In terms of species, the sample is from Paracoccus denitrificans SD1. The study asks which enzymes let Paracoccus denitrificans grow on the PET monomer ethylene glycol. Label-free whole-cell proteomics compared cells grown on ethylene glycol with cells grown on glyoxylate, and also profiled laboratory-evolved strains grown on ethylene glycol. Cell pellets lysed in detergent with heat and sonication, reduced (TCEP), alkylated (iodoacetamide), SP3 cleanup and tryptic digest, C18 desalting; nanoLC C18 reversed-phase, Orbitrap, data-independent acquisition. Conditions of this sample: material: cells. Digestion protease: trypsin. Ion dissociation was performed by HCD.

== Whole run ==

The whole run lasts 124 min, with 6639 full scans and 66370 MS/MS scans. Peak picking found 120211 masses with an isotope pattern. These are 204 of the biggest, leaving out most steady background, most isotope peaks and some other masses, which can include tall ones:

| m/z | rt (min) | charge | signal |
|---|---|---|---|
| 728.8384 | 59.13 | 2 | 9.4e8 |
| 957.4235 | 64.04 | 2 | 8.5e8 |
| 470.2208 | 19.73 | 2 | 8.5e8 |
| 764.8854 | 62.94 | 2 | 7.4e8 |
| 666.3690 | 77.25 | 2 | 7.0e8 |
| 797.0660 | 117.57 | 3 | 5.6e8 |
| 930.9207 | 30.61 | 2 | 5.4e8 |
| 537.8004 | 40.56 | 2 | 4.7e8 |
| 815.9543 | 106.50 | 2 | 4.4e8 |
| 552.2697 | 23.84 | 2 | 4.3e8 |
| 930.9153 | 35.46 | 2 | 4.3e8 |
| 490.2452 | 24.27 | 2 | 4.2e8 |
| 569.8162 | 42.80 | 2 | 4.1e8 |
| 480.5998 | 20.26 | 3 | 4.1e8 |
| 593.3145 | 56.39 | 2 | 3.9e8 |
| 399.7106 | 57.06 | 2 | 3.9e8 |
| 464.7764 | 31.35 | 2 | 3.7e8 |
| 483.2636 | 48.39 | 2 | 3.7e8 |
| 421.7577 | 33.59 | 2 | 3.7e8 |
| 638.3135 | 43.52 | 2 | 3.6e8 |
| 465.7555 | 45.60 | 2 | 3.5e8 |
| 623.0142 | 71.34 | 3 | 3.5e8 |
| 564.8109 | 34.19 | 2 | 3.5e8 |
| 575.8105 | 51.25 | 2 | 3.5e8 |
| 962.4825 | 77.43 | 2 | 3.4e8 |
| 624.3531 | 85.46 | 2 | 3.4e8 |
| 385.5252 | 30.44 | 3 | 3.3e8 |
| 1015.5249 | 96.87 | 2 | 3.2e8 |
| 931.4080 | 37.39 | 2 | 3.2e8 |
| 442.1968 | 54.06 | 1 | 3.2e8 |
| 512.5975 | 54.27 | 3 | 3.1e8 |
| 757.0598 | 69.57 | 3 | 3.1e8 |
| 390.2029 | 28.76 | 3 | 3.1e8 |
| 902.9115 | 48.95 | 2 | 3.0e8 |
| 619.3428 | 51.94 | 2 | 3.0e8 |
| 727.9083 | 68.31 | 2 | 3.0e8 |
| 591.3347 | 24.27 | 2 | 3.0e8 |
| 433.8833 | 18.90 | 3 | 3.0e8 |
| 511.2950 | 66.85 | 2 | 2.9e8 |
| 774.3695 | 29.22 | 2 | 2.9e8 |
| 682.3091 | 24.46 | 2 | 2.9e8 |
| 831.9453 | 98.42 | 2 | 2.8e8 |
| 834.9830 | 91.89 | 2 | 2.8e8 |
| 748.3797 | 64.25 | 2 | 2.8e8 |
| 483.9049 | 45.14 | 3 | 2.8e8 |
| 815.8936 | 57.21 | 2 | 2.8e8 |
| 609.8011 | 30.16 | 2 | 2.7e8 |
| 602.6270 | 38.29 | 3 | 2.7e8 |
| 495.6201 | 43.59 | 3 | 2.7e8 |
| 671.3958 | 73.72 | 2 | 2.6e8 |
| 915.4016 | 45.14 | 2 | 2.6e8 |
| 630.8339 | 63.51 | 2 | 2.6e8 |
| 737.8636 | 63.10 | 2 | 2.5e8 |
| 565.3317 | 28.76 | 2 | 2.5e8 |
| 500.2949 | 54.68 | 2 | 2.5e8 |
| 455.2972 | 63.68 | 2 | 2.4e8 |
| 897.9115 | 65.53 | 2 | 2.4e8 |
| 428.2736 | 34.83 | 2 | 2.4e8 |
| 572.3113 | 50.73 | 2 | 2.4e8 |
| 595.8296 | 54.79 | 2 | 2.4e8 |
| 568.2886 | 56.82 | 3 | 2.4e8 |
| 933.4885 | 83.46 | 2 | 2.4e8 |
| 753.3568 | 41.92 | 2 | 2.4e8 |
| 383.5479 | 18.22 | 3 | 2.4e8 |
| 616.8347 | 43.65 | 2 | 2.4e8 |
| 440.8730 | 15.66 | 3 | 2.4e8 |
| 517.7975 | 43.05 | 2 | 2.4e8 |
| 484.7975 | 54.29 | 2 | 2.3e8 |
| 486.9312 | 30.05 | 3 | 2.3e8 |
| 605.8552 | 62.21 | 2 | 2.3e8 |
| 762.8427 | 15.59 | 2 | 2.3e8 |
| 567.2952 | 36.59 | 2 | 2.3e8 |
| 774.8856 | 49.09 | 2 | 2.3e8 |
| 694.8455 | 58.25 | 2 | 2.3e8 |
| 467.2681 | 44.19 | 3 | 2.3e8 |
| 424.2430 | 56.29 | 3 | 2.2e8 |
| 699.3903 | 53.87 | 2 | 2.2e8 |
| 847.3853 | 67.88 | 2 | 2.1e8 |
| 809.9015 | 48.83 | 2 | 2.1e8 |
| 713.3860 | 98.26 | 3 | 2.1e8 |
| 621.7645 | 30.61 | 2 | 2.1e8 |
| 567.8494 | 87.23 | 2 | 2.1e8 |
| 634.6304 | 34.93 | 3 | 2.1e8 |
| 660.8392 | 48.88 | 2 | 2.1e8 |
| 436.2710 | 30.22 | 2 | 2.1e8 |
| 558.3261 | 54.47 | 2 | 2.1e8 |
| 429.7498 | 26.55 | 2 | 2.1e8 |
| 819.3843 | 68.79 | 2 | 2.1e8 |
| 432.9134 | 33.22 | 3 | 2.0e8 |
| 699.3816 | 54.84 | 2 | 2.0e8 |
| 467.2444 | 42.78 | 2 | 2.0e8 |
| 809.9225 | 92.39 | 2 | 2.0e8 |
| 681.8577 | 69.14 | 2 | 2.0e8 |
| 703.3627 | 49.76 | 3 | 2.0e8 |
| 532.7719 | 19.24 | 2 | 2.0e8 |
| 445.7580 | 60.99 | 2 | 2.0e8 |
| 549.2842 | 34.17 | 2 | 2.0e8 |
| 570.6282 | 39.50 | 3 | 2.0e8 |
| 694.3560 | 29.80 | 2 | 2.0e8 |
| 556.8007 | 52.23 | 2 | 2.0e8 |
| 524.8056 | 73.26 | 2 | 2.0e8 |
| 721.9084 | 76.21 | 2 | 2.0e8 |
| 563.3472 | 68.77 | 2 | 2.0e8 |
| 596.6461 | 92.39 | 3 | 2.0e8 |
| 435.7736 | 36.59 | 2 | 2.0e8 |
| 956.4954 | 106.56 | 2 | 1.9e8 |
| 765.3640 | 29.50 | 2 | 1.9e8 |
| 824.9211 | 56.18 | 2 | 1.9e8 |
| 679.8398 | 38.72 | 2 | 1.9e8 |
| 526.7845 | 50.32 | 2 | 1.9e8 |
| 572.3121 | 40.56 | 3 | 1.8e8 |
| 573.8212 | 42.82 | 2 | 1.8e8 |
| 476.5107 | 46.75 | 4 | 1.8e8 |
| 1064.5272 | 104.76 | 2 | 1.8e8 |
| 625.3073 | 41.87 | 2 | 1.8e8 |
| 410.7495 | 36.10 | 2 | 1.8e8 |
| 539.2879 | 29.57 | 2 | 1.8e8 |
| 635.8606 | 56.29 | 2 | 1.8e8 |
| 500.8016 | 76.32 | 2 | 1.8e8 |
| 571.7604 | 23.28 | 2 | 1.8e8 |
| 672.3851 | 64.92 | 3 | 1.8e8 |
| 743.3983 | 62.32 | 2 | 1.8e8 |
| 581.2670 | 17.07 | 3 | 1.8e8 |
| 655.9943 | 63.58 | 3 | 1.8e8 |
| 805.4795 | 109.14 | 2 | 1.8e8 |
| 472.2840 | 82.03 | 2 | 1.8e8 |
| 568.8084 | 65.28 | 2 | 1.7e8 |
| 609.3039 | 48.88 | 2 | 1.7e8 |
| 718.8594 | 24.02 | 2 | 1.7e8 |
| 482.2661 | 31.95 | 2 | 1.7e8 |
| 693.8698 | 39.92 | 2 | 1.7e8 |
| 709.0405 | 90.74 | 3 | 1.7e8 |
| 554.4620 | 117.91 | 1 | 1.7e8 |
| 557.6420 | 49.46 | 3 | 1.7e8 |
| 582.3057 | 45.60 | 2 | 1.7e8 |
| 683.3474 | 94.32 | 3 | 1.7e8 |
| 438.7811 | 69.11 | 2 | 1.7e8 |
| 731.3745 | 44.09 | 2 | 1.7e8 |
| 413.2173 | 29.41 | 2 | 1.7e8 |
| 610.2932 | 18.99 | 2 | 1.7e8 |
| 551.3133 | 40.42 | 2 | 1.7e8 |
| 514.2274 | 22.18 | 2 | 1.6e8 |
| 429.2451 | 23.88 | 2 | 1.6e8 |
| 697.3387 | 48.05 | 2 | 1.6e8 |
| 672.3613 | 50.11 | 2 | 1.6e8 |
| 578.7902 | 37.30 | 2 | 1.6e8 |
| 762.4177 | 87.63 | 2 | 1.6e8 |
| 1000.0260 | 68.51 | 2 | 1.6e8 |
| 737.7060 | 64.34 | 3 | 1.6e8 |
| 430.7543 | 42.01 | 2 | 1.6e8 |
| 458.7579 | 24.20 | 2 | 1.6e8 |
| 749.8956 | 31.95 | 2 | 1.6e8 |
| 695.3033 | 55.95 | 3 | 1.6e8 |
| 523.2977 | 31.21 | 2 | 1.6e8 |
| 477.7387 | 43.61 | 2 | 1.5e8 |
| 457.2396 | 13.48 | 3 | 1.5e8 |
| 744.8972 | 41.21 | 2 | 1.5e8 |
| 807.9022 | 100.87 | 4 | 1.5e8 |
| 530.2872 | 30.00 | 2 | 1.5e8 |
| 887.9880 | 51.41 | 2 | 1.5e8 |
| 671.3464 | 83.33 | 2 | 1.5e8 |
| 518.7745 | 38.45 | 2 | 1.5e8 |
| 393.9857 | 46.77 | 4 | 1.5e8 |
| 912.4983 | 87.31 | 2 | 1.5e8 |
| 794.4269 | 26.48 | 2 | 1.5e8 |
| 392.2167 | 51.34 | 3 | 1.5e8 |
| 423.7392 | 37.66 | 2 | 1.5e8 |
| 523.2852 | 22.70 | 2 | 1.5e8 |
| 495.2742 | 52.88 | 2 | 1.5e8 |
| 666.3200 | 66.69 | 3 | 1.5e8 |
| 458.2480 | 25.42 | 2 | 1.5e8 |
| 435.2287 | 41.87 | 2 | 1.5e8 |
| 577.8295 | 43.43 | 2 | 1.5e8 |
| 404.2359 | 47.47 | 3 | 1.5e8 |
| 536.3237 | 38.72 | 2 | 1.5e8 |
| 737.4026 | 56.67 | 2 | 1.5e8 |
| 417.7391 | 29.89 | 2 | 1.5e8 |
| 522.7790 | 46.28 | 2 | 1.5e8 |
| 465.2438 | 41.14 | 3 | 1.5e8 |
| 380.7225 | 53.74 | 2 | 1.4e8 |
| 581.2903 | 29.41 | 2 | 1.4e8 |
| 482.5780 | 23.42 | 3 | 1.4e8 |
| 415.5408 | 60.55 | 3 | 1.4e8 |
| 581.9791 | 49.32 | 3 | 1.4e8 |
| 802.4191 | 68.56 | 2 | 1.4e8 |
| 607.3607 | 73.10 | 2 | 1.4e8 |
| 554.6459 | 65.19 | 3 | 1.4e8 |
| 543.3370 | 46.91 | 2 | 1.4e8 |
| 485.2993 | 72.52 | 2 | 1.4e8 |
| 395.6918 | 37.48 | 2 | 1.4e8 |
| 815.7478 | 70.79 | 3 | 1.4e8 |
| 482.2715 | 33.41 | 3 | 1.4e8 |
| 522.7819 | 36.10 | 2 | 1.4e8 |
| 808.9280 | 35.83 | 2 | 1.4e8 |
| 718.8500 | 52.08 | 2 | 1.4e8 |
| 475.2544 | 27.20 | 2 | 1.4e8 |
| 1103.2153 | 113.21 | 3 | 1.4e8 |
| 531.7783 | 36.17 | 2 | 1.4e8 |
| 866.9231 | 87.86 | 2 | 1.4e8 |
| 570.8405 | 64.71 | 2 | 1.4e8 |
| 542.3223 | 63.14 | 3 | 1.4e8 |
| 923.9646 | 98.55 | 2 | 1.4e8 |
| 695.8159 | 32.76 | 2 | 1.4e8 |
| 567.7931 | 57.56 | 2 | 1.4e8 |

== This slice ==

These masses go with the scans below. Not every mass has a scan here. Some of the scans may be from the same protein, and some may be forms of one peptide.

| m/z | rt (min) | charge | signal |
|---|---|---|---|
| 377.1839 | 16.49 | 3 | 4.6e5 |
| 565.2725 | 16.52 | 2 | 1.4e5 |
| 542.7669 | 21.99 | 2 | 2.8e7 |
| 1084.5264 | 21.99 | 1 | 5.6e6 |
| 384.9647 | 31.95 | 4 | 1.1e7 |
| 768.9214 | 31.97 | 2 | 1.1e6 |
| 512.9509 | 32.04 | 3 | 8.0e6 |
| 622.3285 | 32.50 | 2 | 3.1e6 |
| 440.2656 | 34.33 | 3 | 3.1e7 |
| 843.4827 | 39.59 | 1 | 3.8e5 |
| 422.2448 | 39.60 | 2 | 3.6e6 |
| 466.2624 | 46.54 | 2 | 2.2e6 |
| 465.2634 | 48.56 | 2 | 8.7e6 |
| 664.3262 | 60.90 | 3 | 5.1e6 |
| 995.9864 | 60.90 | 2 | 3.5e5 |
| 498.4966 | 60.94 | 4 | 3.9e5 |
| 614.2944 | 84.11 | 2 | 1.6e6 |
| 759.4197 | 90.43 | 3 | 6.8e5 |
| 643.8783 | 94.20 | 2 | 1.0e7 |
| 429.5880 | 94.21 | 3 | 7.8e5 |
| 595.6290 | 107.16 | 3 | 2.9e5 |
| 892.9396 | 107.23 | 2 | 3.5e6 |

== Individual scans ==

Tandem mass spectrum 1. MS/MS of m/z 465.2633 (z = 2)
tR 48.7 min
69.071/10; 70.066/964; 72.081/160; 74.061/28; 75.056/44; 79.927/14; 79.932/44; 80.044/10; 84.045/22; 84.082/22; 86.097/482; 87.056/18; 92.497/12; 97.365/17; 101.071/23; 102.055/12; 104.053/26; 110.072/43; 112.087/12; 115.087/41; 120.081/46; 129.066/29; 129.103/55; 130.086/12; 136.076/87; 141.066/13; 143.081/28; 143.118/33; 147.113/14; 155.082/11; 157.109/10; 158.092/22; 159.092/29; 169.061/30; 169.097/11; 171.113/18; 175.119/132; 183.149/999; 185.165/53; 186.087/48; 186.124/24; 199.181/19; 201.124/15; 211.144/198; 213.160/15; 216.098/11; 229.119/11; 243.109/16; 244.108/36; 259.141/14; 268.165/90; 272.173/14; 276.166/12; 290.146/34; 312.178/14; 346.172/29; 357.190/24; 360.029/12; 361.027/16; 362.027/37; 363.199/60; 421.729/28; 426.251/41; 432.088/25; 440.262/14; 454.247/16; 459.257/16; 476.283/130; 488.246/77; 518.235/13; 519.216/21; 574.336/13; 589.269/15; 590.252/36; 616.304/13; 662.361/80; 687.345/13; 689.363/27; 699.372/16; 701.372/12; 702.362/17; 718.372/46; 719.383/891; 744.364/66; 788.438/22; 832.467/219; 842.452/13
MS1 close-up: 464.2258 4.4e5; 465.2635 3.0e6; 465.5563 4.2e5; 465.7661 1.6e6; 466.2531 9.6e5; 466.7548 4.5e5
Matched peaks: 183.15 a2, 70.07 immonium P, 719.38 y6, 86.10 immonium L/I, 832.47 y7, 211.14 b2, 175.12 y1, 476.28 y4, 268.17 b3, 662.36 y5, 363.20 y3, 426.25 a4, 244.11 int(GW), 143.12 int(IG-CO), 346.17 y3-NH3, 159.09 immonium W, 74.06 immonium T, 357.19 int(IGW), 158.09 y1-NH3, 171.11 int(IG), 702.36 y6-NH3, 459.26 y4-NH3, 454.25 b4, 201.12 int(IS), 259.14 y2-NH3, 701.37 y6-H2O, 276.17 y2, 112.09 immonium R-NH3, 157.11 y1-H2O
Peptide call: PIGWISTR
Est. probability: 0.90
Close rivals: none found

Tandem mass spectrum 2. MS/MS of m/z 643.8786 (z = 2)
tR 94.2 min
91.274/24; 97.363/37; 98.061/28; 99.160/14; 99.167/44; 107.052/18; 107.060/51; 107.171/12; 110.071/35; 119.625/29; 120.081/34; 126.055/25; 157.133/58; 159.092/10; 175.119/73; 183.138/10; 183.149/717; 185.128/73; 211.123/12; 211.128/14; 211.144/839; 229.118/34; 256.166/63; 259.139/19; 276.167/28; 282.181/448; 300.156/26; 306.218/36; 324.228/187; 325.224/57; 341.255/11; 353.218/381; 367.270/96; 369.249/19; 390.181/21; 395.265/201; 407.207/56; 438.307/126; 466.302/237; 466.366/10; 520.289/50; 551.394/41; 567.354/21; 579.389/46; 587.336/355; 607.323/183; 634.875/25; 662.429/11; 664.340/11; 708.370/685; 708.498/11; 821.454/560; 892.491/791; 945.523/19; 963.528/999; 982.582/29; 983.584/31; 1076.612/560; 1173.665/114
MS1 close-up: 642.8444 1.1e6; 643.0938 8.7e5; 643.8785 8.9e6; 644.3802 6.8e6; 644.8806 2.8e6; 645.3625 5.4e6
Matched peaks: 963.53 y9, 211.14 b2, 892.49 y8, 183.15 a2, 708.37 y6, 821.45 y7, 1076.61 y10, 282.18 int(PLA), 353.22 int(PLAA), 587.34 y11^2+, 466.30 b5, 395.27 b4, 324.23 b3, 607.32 y5, 438.31 a5, 1173.67 y11, 367.27 a4, 185.13 int(LA), 175.12 y1, 256.17 int(LAA), 157.13 int(LA-CO), 407.21 y3, 520.29 y4, 579.39 b6, 551.39 a6, 306.22 b3-H2O, 276.17 y2, 634.88 parent-H2O^2+, 567.35 int(PLAAIT), 390.18 y3-NH3, 259.14 y2-NH3, 945.52 y9-H2O, 369.25 int(LAAI), 662.43 b7-H2O
Peptide call: LPLAAITSIMTR
Est. probability: 0.99
Close rivals: none found
From: Succinate dehydrogenase cytochrome b556 subunit (sdhC, Q59659)

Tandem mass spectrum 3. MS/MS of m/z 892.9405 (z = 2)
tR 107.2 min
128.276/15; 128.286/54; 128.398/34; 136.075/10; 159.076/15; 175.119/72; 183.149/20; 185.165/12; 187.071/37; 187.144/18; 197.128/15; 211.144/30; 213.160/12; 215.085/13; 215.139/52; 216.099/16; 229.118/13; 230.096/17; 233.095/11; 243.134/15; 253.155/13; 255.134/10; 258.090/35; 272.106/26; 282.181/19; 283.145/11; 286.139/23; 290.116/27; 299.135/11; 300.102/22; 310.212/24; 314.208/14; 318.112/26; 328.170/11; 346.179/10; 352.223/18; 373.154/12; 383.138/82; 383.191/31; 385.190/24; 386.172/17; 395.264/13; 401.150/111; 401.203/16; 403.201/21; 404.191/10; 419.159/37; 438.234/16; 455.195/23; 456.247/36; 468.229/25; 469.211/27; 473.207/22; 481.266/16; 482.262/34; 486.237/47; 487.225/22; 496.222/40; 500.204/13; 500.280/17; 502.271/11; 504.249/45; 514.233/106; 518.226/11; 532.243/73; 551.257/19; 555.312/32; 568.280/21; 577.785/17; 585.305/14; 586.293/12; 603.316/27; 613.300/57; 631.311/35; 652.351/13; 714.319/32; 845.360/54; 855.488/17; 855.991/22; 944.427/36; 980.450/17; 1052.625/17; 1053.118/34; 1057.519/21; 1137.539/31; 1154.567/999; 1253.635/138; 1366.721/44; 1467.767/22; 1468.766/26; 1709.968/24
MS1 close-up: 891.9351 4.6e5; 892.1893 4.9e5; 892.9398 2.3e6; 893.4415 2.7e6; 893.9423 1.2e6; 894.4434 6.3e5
Matched peaks: 1154.57 y9, 1253.64 y10, 401.15 b4-H2O, 514.23 b5-H2O, 532.24 b5, 175.12 y1, 613.30 b6-H2O, 845.36 y6, 215.14 int(TL), 504.25 a5, 1366.72 y11, 187.07 b2, 419.16 b4, 944.43 y7, 631.31 b6, 714.32 y5, 1137.54 y9-NH3, 211.14 int(PL), 290.12 a3, 603.32 a6, 1468.77 y12 isotope, 318.11 b3, 310.21 int(LVP), 1467.77 y12, 300.10 b3-H2O, 1057.52 y8, 403.20 int(GMTL), 183.15 int(PL-CO), 551.26 y4, 187.14 int(TL-CO), 577.79 y9^2+, 159.08 a2, 197.13 int(VP), 314.21 int(TLV), 215.09 int(MT-H2O), 185.17 int(LV-CO), 213.16 int(LV), 233.10 int(MT), 328.17 int(MTL-H2O), 346.18 int(MTL), 136.08 immonium Y, 404.19 y3
Peptide call: EGMTLVPLVMYFNDR
Est. probability: 0.99
Close rivals: none found
From: SsrA-binding protein (smpB, A1AZQ0)

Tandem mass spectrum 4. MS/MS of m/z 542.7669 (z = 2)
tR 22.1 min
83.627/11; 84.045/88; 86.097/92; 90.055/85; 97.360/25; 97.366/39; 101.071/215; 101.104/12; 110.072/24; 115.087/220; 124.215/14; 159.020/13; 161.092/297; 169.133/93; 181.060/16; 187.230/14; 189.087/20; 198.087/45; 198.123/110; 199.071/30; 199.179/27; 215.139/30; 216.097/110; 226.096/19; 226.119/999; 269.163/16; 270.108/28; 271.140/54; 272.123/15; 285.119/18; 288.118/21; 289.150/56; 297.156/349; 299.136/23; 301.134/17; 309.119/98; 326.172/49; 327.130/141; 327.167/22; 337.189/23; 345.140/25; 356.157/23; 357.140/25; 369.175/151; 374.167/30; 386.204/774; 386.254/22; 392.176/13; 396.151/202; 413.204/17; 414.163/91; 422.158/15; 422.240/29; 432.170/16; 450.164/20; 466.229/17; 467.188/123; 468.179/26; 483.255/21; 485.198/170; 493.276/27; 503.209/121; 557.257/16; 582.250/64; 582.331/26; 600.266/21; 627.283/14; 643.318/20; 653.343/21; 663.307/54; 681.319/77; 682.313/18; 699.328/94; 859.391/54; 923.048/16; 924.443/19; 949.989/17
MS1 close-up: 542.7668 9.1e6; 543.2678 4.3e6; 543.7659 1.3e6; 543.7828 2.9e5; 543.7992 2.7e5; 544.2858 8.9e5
Matched peaks: 386.20 y4, 297.16 int(PQA), 161.09 y2, 101.07 immonium Q, 485.20 b5-H2O, 369.18 y4-NH3, 327.13 b3-H2O, 503.21 b5, 699.33 b7, 414.16 b4-H2O, 84.05 immonium E-H2O, 90.06 y1, 681.32 b7-H2O, 582.25 b6-H2O, 289.15 y3, 271.14 y3-H2O, 199.07 b2-H2O, 374.17 int(SQSA), 422.24 int(PVPQ), 493.28 int(PVPQA), 582.33 y6, 345.14 b3, 600.27 b6, 189.09 a2, 924.44 b9, 682.31 b7-NH3, 432.17 b4, 272.12 y3-NH3
Peptide call: ESQSAPVPQAA
Est. probability: 0.99
Close rivals: none found
From: Cobalt transporter, subunit CbtA (Pden_2525, A1B518)

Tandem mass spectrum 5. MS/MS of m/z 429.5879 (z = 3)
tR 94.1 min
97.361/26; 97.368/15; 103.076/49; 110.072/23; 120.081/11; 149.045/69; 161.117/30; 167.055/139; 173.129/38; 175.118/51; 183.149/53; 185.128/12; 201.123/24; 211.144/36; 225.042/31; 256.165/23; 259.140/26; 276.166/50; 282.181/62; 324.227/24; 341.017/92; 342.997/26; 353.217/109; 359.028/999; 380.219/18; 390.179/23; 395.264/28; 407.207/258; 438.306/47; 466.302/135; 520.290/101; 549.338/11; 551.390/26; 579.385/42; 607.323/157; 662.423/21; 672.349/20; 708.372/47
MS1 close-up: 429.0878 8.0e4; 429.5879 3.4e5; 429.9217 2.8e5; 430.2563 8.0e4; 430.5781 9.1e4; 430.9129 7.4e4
Same neutral mass as scan 2, in a different charge state and at about the same time. Shared peaks include that scan's b5, b6, y1, y2, y3, y4, y5 and y6.
Matched peaks: 407.21 y3, 607.32 y5, 466.30 b5, 353.22 int(PLAA), 520.29 y4, 282.18 int(PLA), 183.15 a2, 175.12 y1, 276.17 y2, 708.37 y6, 438.31 a5, 579.39 b6, 211.14 b2, 395.26 b4, 551.39 a6, 259.14 y2-NH3, 324.23 b3, 256.17 int(LAA), 390.18 y3-NH3, 662.42 b7-H2O
Peptide call: LPLAAITSIMTR
Est. probability: 0.99
Close rivals: none found
From: Succinate dehydrogenase cytochrome b556 subunit (sdhC, Q59659)

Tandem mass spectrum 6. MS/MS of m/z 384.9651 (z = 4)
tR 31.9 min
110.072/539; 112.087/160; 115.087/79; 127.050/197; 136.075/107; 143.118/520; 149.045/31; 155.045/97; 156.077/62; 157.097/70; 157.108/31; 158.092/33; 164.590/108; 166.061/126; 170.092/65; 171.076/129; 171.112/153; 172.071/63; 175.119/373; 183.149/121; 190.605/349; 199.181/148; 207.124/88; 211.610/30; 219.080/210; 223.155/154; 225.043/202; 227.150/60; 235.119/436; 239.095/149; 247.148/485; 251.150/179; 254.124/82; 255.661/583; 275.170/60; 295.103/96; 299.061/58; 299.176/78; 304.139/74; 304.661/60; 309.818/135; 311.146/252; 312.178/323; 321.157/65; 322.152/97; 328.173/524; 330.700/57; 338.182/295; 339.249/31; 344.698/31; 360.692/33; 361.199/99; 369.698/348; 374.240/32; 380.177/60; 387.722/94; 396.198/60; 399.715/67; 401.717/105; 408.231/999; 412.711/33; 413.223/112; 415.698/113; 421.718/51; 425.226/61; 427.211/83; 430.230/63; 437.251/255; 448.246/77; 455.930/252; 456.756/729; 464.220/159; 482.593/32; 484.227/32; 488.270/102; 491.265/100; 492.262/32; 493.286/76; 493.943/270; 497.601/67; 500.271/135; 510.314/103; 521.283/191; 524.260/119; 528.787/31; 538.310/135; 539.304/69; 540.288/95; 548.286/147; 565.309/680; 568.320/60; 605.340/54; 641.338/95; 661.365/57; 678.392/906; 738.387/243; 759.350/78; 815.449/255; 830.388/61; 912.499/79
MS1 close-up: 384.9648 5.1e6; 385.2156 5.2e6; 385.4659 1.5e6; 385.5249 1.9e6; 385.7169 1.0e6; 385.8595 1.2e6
Matched peaks: 408.23 y6^2+, 678.39 y5, 456.76 y7^2+, 565.31 y4, 110.07 immonium H, 328.17 b3, 235.12 int(PH), 175.12 y1, 338.18 y2, 493.94 y12^3+, 437.25 y3, 815.45 y6, 455.93 y11^3+, 311.15 b3-NH3, 521.28 b5-NH3, 251.15 int(HL), 112.09 immonium R-NH3, 223.16 int(HL-CO), 548.29 y4-NH3, 500.27 y8^2+, 538.31 b5, 164.59 b3^2+, 136.08 immonium Y, 510.31 a5, 491.27 y8-H2O^2+, 322.15 int(SPH), 155.05 b2-NH3, 207.12 int(PH-CO), 912.50 y7, 448.25 y7-NH3^2+, 304.14 int(SPH-H2O), 399.72 y6-NH3^2+, 321.16 y2-NH3, 430.23 b8^2+, 172.07 b2, 156.08 b3-NH3^2+, 425.23 b4, 304.66 b6-NH3^2+, 661.37 y5-NH3, 605.34 y10^2+, 421.72 b8-NH3^2+, 158.09 y1-NH3, 157.11 y1-H2O
Peptide call: GNRPLSPHLQVYR
Est. probability: 0.99
Close rivals: none found
From: Succinate dehydrogenase cytochrome b556 subunit (sdhC, Q59659)

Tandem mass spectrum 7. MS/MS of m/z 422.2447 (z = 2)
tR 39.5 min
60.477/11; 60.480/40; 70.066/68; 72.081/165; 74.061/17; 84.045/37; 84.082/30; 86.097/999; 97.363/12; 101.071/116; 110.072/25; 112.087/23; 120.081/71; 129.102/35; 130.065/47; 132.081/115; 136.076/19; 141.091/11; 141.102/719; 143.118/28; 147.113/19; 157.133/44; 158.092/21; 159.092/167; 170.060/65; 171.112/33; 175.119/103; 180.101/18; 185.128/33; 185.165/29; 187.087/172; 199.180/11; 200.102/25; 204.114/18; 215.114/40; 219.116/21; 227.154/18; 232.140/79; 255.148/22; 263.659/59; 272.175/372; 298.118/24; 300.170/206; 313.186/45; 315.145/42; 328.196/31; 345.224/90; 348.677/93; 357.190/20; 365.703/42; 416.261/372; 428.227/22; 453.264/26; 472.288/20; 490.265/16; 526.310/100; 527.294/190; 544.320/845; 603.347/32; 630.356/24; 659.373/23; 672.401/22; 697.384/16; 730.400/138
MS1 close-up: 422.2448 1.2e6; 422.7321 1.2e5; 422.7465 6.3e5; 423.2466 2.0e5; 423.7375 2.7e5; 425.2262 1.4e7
Matched peaks: 86.10 immonium L/I, 544.32 y5, 272.18 a2, 416.26 y4, 300.17 b2, 527.29 y5-NH3, 159.09 immonium W, 730.40 y6, 101.07 immonium Q, 175.12 y1, 345.22 y3, 232.14 y2, 313.19 int(QAI), 157.13 int(AI-CO), 365.70 y6^2+, 315.15 int(WQ), 215.11 y2-NH3, 84.05 immonium Q-NH3, 171.11 int(IG), 185.13 int(AI), 328.20 y3-NH3, 143.12 int(IG-CO), 200.10 int(QA), 112.09 immonium R-NH3, 428.23 b3, 158.09 y1-NH3, 357.19 y6-NH3^2+
Peptide call: LWQAIGR
Est. probability: 0.99
Close rivals: none found
From: SsrA-binding protein (smpB, A1AZQ0)

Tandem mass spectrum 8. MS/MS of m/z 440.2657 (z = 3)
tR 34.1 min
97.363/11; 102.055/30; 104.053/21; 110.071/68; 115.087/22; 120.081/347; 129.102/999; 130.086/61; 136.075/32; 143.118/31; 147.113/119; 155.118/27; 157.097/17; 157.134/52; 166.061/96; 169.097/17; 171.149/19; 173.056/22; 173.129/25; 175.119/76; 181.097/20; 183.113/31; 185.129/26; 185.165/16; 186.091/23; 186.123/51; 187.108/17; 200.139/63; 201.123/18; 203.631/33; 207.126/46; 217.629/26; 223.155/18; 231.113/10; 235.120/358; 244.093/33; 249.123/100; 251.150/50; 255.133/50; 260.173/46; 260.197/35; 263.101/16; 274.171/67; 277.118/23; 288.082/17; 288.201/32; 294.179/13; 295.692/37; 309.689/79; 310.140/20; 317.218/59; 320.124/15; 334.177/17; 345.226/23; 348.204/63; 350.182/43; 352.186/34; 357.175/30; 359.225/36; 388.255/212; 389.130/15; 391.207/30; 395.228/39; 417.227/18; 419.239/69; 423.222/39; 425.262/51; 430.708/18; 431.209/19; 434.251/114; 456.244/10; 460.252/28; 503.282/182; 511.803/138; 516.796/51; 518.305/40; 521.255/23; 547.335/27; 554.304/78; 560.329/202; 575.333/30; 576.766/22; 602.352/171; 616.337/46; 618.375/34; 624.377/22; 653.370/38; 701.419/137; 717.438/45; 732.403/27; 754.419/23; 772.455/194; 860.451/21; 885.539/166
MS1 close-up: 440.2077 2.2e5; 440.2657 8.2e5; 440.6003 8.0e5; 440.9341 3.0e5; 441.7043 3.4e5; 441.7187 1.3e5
Matched peaks: no assignments
Peptide call: no peptide assigned

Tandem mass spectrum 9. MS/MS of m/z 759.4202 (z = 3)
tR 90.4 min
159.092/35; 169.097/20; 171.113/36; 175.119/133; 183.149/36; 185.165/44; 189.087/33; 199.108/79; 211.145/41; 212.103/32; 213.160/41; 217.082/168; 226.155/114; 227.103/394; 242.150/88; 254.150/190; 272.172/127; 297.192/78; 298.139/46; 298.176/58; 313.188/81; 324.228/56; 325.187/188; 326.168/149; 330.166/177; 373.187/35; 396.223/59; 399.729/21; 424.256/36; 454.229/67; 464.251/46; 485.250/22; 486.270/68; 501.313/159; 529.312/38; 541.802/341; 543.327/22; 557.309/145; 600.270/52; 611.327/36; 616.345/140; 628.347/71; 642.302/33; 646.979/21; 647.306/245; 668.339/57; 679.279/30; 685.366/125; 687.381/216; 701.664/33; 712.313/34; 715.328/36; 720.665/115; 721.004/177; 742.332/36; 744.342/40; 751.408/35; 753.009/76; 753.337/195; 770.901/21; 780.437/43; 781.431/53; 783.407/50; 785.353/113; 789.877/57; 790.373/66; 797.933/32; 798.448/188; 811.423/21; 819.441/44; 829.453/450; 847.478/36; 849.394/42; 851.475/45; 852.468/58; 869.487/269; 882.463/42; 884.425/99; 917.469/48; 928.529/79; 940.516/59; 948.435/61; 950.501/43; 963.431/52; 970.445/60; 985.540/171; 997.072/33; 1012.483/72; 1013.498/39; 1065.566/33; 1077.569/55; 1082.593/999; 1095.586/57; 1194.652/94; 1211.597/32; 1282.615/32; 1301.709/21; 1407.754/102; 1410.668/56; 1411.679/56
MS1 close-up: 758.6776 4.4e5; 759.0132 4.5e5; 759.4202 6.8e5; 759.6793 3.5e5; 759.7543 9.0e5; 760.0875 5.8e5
Matched peaks: 1082.59 y11, 829.45 y8, 227.10 int(PE), 541.80 y11^2+, 869.49 b9, 687.38 y6, 254.15 int(VPG), 325.19 int(PGVA), 798.45 b8, 985.54 y10, 501.31 y4, 326.17 int(PEV), 557.31 int(PAFGLA), 616.35 y5, 175.12 y1, 685.37 b7, 1407.75 y14, 1194.65 b12, 242.15 b2, 313.19 b3, 199.11 int(PE-CO), 928.53 y9, 628.35 b6, 486.27 int(PAFGL), 396.22 int(PGVAA), 852.47 b9-NH3, 668.34 b7-NH3, 1095.59 b11, 1077.57 b11-H2O, 781.43 b8-NH3, 464.25 b5-NH3, 298.14 int(APE), 851.48 b9-H2O, 780.44 b8-H2O, 611.33 b6-NH3, 171.11 int(GL), 373.19 int(PAFG), 1065.57 y11-NH3, 169.10 int(AP)
Peptide call: QLAPAFGLAPEVPGVAAADVQVR
Est. probability: 0.99
Close rivals: none found
From: Cobalt transporter, subunit CbtA (Pden_2525, A1B518)

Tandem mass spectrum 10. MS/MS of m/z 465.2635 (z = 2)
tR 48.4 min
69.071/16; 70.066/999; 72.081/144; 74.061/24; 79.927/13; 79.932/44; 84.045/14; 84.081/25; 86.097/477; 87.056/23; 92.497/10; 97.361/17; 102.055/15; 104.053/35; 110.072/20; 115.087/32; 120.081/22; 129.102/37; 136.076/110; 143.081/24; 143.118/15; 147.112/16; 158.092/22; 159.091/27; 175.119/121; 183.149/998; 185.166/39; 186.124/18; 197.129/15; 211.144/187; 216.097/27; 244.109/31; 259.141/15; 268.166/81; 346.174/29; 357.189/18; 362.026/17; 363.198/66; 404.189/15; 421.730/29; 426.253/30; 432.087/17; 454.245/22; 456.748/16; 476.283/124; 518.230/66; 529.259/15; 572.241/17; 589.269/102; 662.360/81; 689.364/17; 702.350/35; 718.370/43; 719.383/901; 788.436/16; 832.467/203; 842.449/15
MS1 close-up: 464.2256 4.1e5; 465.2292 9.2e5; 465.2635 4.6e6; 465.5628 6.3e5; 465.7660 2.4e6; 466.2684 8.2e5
The same precursor as scan 1 and at about the same time. The peaks in common include scan 1's b3, b4, y1, y3, y4, y5, y6 and y7.
Matched peaks: 70.07 immonium P, 183.15 a2, 719.38 y6, 86.10 immonium L/I, 832.47 y7, 211.14 b2, 476.28 y4, 175.12 y1, 268.17 b3, 662.36 y5, 363.20 y3, 702.35 y6-NH3, 244.11 int(GW), 426.25 a4, 346.17 y3-NH3, 159.09 immonium W, 74.06 immonium T, 158.09 y1-NH3, 454.25 b4, 357.19 int(IGW), 456.75 parent-NH3^2+, 259.14 y2-NH3
Peptide call: PIGWISTR
Est. probability: 0.90
Close rivals: none found
Likely co-fragmented peptide: TNLEAYIANNDR, charge 3, m/z 465.23; its peaks: 216.10 b2, 404.19 y3, 518.23 y4, 529.26 b5, 589.27 y5

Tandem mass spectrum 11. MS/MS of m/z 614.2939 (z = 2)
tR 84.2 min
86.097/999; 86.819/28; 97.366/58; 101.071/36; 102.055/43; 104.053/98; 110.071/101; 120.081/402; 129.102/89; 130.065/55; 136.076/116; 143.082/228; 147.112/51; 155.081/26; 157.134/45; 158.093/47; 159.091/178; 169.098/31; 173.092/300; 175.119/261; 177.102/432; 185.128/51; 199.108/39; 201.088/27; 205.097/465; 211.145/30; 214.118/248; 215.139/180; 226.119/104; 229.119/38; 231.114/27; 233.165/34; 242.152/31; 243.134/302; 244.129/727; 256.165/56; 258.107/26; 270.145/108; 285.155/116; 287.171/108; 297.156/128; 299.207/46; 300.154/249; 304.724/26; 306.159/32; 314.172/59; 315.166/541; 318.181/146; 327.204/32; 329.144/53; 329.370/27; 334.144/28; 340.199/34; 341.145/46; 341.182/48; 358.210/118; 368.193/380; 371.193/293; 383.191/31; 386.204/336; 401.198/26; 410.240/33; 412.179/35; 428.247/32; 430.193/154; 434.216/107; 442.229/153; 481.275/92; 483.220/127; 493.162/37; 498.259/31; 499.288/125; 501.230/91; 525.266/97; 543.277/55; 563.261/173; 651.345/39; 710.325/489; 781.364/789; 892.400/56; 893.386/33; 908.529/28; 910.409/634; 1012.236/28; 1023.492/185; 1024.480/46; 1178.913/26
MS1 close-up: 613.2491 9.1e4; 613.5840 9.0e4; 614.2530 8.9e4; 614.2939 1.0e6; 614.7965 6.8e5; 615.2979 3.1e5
Matched peaks: 86.10 immonium L/I, 781.36 y6, 910.41 y7, 710.33 y5, 205.10 b2, 177.10 a2, 120.08 immonium F, 243.13 int(LE), 173.09 int(EA-CO), 175.12 y1, 1023.49 y8, 215.14 int(LE-CO), 563.26 y4, 318.18 b3, 434.22 y3, 104.05 immonium M, 314.17 int(LEA), 892.40 y7-H2O, 158.09 y1-NH3, 102.06 immonium E, 101.07 immonium Q, 893.39 y7-NH3, 306.16 y2, 201.09 int(EA), 258.11 int(EQ)
Peptide call: GFLEAFEQMR
Est. probability: 0.99
Close rivals: none found
From: 3-methylmercaptopropionyl-CoA dehydrogenase (Pden_2868, A1B608)

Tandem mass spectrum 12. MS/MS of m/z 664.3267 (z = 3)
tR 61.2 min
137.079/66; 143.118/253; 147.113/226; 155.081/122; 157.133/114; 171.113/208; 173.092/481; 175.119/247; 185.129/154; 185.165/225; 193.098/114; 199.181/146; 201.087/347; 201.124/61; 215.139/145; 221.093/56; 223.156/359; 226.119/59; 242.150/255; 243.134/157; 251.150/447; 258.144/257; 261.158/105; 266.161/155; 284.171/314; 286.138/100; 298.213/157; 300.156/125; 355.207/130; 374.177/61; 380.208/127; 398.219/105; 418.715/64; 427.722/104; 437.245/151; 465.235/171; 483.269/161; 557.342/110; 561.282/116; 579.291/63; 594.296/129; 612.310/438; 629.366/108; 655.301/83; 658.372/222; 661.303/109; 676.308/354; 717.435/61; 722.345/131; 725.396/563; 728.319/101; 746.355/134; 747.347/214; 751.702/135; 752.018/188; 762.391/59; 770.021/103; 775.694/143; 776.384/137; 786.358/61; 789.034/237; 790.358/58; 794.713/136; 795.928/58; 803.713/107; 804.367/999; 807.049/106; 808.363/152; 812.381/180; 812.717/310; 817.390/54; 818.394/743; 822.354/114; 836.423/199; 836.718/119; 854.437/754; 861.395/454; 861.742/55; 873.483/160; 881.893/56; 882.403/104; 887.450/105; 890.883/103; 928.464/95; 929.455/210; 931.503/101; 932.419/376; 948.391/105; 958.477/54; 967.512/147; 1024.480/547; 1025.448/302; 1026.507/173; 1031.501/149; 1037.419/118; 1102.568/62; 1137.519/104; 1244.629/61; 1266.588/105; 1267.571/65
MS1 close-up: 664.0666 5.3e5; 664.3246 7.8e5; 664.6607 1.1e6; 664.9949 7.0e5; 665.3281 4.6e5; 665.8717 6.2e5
Matched peaks: 804.37 b7, 854.44 y7, 725.40 y6, 251.15 b2, 612.31 y5, 223.16 a2, 676.31 b5, 284.17 y2, 147.11 y1, 747.35 b6, 836.42 y7-H2O, 483.27 y4, 266.16 y2-H2O, 967.51 y8, 355.21 y3, 380.21 b3-H2O, 300.16 int(GLE), 561.28 b4, 398.22 b3, 1266.59 b11, 427.72 y7^2+, 418.72 y7-H2O^2+, 1244.63 y11, 374.18 b6^2+, 786.36 b7-H2O
Peptide call: HLFYDAGYGLEIEQAHK
Est. probability: 0.98
Close rivals: none found
From: Succinate dehydrogenase cytochrome b556 subunit (sdhC, Q59659)

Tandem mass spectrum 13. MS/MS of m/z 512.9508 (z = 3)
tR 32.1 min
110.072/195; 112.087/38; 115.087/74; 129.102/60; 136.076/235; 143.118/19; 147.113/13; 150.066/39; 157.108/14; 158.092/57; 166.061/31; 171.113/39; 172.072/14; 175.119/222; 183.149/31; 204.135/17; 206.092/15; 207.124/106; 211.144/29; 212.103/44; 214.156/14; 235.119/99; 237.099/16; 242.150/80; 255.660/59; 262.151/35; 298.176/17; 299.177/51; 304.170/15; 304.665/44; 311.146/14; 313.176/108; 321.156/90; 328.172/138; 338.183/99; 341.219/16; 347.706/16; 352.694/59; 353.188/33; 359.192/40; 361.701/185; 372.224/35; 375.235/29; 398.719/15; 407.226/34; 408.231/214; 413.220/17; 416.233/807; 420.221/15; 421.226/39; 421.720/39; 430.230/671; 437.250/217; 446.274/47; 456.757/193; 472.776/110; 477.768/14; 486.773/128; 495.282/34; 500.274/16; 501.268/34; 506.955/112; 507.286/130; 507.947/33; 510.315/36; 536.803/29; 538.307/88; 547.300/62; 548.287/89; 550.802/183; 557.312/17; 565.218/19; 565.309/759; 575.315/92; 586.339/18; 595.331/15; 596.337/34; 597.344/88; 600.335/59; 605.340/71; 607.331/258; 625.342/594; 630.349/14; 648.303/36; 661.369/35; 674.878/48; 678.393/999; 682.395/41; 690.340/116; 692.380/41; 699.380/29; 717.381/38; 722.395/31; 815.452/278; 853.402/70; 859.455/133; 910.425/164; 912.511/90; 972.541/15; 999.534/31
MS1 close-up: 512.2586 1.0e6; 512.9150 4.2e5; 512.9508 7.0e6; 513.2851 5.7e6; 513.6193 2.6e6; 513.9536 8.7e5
The same neutral mass as scan 6, at another charge and at about the same time. Shared peaks include scan 6's y4, y5, y6, y6^2+, y7, y7^2+, y8^2+ and y10^2+.
Matched peaks: 678.39 y5, 565.31 y4, 430.23 b8^2+, 625.34 b6, 815.45 y6, 607.33 b6-H2O, 136.08 immonium Y, 175.12 y1, 437.25 y3, 408.23 y6^2+, 110.07 immonium H, 456.76 y7^2+, 361.70 b7^2+, 550.80 b10^2+, 328.17 b3, 859.46 b8, 486.77 b9^2+, 313.18 b6^2+, 207.12 int(PH-CO), 338.18 y2, 235.12 int(PH), 321.16 y2-NH3, 912.51 y7, 548.29 y4-NH3, 538.31 b5, 597.34 a6, 242.15 int(LQ), 605.34 y10^2+, 547.30 y4-H2O, 600.34 b11^2+, 352.69 b7-H2O^2+, 158.09 y1-NH3, 674.88 y11-NH3^2+, 304.67 b6-NH3^2+, 421.72 b8-NH3^2+, 421.23 b8-H2O^2+, 112.09 immonium R-NH3, 510.32 a5, 661.37 y5-NH3, 596.34 y10-H2O^2+, 353.19 b7-NH3^2+, 183.15 int(PL-CO), 722.40 b7, 999.53 y8, 211.14 int(PL), 298.18 int(PLS), 500.27 y8^2+, 341.22 int(LQV), 304.17 b6-H2O^2+, 420.22 y3-NH3, 972.54 b9, 477.77 b9-H2O^2+, 172.07 b2, 214.16 int(LQ-CO), 311.15 b3-NH3, 157.11 y1-H2O
Peptide call: GNRPLSPHLQVYR
Est. probability: 0.99
Close rivals: none found
From: Succinate dehydrogenase cytochrome b556 subunit (sdhC, Q59659)

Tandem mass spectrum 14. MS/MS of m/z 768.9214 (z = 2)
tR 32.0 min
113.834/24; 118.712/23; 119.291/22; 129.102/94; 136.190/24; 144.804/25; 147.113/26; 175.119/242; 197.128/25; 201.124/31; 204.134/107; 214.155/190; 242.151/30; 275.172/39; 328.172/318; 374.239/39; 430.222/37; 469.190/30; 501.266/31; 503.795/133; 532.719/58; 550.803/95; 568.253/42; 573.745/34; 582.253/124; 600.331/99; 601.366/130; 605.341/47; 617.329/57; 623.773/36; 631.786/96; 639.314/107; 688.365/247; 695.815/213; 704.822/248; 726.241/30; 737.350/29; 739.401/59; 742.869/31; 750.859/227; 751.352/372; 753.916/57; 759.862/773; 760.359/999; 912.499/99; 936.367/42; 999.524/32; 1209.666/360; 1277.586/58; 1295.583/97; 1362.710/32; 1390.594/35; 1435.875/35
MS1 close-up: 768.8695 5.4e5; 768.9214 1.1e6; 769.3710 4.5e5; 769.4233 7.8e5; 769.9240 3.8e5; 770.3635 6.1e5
The same neutral mass as scan 13, in a different charge state and at about the same time. Recurring here: scan 13's b3, b8^2+, b10^2+, b11^2+, y1, y7, y8 and y10^2+.
Matched peaks: 1209.67 y10, 328.17 b3, 175.12 y1, 600.33 b11^2+, 912.50 y7, 550.80 b10^2+, 605.34 y10^2+, 430.22 b8^2+, 999.52 y8, 1362.71 b12
Peptide call: GNRPLSPHLQVYR
Est. probability: 0.99
Close rivals: none found
From: Succinate dehydrogenase cytochrome b556 subunit (sdhC, Q59659)

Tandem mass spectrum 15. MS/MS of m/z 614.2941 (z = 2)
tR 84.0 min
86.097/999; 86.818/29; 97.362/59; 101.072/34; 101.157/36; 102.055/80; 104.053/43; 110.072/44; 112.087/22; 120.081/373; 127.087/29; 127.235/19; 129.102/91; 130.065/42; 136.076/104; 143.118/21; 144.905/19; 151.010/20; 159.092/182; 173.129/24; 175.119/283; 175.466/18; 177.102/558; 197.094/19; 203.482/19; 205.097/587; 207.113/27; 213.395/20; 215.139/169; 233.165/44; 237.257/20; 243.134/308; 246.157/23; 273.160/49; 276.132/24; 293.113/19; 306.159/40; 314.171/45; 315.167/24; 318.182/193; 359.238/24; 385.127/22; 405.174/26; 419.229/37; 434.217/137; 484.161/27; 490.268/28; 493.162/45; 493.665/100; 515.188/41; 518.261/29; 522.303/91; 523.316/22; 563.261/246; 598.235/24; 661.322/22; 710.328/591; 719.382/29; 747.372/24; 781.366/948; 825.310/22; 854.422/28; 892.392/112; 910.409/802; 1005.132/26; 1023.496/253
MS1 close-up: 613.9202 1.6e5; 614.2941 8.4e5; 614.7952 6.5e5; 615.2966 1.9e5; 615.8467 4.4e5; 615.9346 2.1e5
The same precursor as scan 11 and at about the same time. The peaks in common include that scan's y1, y2, y3, y4, y5, y6, y7 and y8.
Matched peaks: 86.10 immonium L/I, 781.37 y6, 910.41 y7, 710.33 y5, 205.10 b2, 177.10 a2, 120.08 immonium F, 243.13 int(LE), 175.12 y1, 1023.50 y8, 563.26 y4, 318.18 b3, 215.14 int(LE-CO), 434.22 y3, 892.39 y7-H2O, 102.06 immonium E, 314.17 int(LEA), 104.05 immonium M, 306.16 y2, 101.07 immonium Q, 518.26 b5, 490.27 a5, 405.17 int(FEQ), 112.09 immonium R-NH3
Peptide call: GFLEAFEQMR
Est. probability: 0.99
Close rivals: none found
From: 3-methylmercaptopropionyl-CoA dehydrogenase (Pden_2868, A1B608)

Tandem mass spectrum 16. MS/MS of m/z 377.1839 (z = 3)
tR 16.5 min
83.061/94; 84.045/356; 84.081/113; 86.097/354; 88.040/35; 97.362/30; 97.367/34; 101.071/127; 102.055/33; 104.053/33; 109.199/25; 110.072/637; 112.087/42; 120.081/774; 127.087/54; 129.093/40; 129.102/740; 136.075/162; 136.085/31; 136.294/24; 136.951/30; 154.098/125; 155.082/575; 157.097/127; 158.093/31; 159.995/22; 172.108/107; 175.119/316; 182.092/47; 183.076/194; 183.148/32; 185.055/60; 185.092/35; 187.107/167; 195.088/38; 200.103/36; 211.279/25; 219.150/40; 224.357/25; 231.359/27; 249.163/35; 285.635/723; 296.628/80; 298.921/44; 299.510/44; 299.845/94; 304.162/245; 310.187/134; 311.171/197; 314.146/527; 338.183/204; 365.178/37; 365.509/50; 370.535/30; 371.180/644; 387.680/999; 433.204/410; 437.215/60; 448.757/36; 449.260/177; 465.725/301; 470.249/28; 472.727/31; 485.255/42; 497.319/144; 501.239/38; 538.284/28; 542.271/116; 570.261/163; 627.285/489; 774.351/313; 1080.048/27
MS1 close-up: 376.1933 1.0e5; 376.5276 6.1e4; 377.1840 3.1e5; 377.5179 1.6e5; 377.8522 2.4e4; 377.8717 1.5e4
Matched peaks: 387.68 y6^2+, 120.08 immonium F, 129.10 int(GV-CO), 285.64 y4^2+, 371.18 parent-H2O^3+, 110.07 immonium H, 314.15 y5^2+, 627.29 y5, 433.20 y3, 84.05 immonium E-H2O, 175.12 y1, 774.35 y6, 465.73 y8^2+, 304.16 y2, 338.18 b4-H2O, 183.08 b2-NH3, 570.26 y4, 157.10 int(GV), 101.07 a1, 542.27 b6-H2O, 172.11 a2, 437.22 y7^2+, 182.09 b2-H2O, 112.09 immonium R-NH3, 485.26 b5-H2O, 195.09 int(GH), 501.24 y9^2+, 200.10 b2, 102.06 immonium E, 158.09 y1-NH3
Peptide call: QAGVFGHEER
Est. probability: 0.99
Close rivals: none found
From: SsrA-binding protein (smpB, A1AZQ0)

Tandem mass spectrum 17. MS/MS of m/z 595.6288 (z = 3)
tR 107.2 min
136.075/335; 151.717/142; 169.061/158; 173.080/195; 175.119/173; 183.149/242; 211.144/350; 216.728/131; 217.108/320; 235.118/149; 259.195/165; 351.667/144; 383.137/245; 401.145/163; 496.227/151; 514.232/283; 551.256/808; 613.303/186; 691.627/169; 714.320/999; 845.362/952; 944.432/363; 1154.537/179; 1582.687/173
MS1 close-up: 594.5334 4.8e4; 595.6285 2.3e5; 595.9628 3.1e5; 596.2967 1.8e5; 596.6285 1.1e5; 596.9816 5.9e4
The same neutral mass as scan 3, at another charge and at about the same time. The peaks in common include that scan's y1, y4, y5, y6 and y7.
Matched peaks: 714.32 y5, 845.36 y6, 551.26 y4, 944.43 y7, 211.14 int(PL), 136.08 immonium Y, 514.23 b5-H2O, 183.15 int(PL-CO), 613.30 b6-H2O, 175.12 y1, 401.15 b4-H2O, 169.06 b2-H2O
Peptide call: EGMTLVPLVMYFNDR
Est. probability: 0.90
Close rivals: none found
From: SsrA-binding protein (smpB, A1AZQ0)

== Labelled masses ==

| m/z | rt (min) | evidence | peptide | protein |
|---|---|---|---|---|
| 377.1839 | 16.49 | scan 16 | QAGVFGHEER | smpB |
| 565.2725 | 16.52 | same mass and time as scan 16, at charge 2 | QAGVFGHEER | smpB |
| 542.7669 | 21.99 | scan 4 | ESQSAPVPQAA | Cobalt transporter, subunit CbtA (A1B518) |
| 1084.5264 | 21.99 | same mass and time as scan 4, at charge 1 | ESQSAPVPQAA | Cobalt transporter, subunit CbtA (A1B518) |
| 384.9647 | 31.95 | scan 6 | GNRPLSPHLQVYR | sdhC |
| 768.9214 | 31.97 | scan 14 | GNRPLSPHLQVYR | sdhC |
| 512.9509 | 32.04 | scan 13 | GNRPLSPHLQVYR | sdhC |
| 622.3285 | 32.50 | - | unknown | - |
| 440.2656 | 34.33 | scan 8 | unknown | - |
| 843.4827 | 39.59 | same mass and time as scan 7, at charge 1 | LWQAIGR | smpB |
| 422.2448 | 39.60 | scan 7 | LWQAIGR | smpB |
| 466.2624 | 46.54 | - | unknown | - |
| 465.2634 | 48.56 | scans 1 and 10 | PIGWISTR | - |
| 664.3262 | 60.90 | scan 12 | HLFYDAGYGLEIEQAHK | sdhC |
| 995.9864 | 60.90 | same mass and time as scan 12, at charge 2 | HLFYDAGYGLEIEQAHK | sdhC |
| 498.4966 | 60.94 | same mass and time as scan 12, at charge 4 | HLFYDAGYGLEIEQAHK | sdhC |
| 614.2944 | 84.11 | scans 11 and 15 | GFLEAFEQMR | 3-methylmercaptopropionyl-CoA dehydrogenase (A1B608) |
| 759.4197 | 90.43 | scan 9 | QLAPAFGLAPEVPGVAAADVQVR | Cobalt transporter, subunit CbtA (A1B518) |
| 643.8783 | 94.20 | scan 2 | LPLAAITSIMTR | sdhC |
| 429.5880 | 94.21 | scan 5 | LPLAAITSIMTR | sdhC |
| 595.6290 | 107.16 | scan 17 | EGMTLVPLVMYFNDR | smpB |
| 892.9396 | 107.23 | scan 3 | EGMTLVPLVMYFNDR | smpB |

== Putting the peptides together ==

- Scans 2, 5, 6, 12, 13 and 14: 3 peptides of Succinate dehydrogenase cytochrome b556 subunit (sdhC, Q59659). These scans cover residues 7-31 and 91-107 of its 130 residues.
- Scans 3, 7, 16 and 17: 3 peptides of SsrA-binding protein (smpB, A1AZQ0). These scans cover residues 73-82 and 97-118 of its 156 residues.
- Scans 4 and 9: 2 peptides of Cobalt transporter, subunit CbtA (Pden_2525, A1B518). These scans cover residues 114-136 and 222-232 of its 232 residues.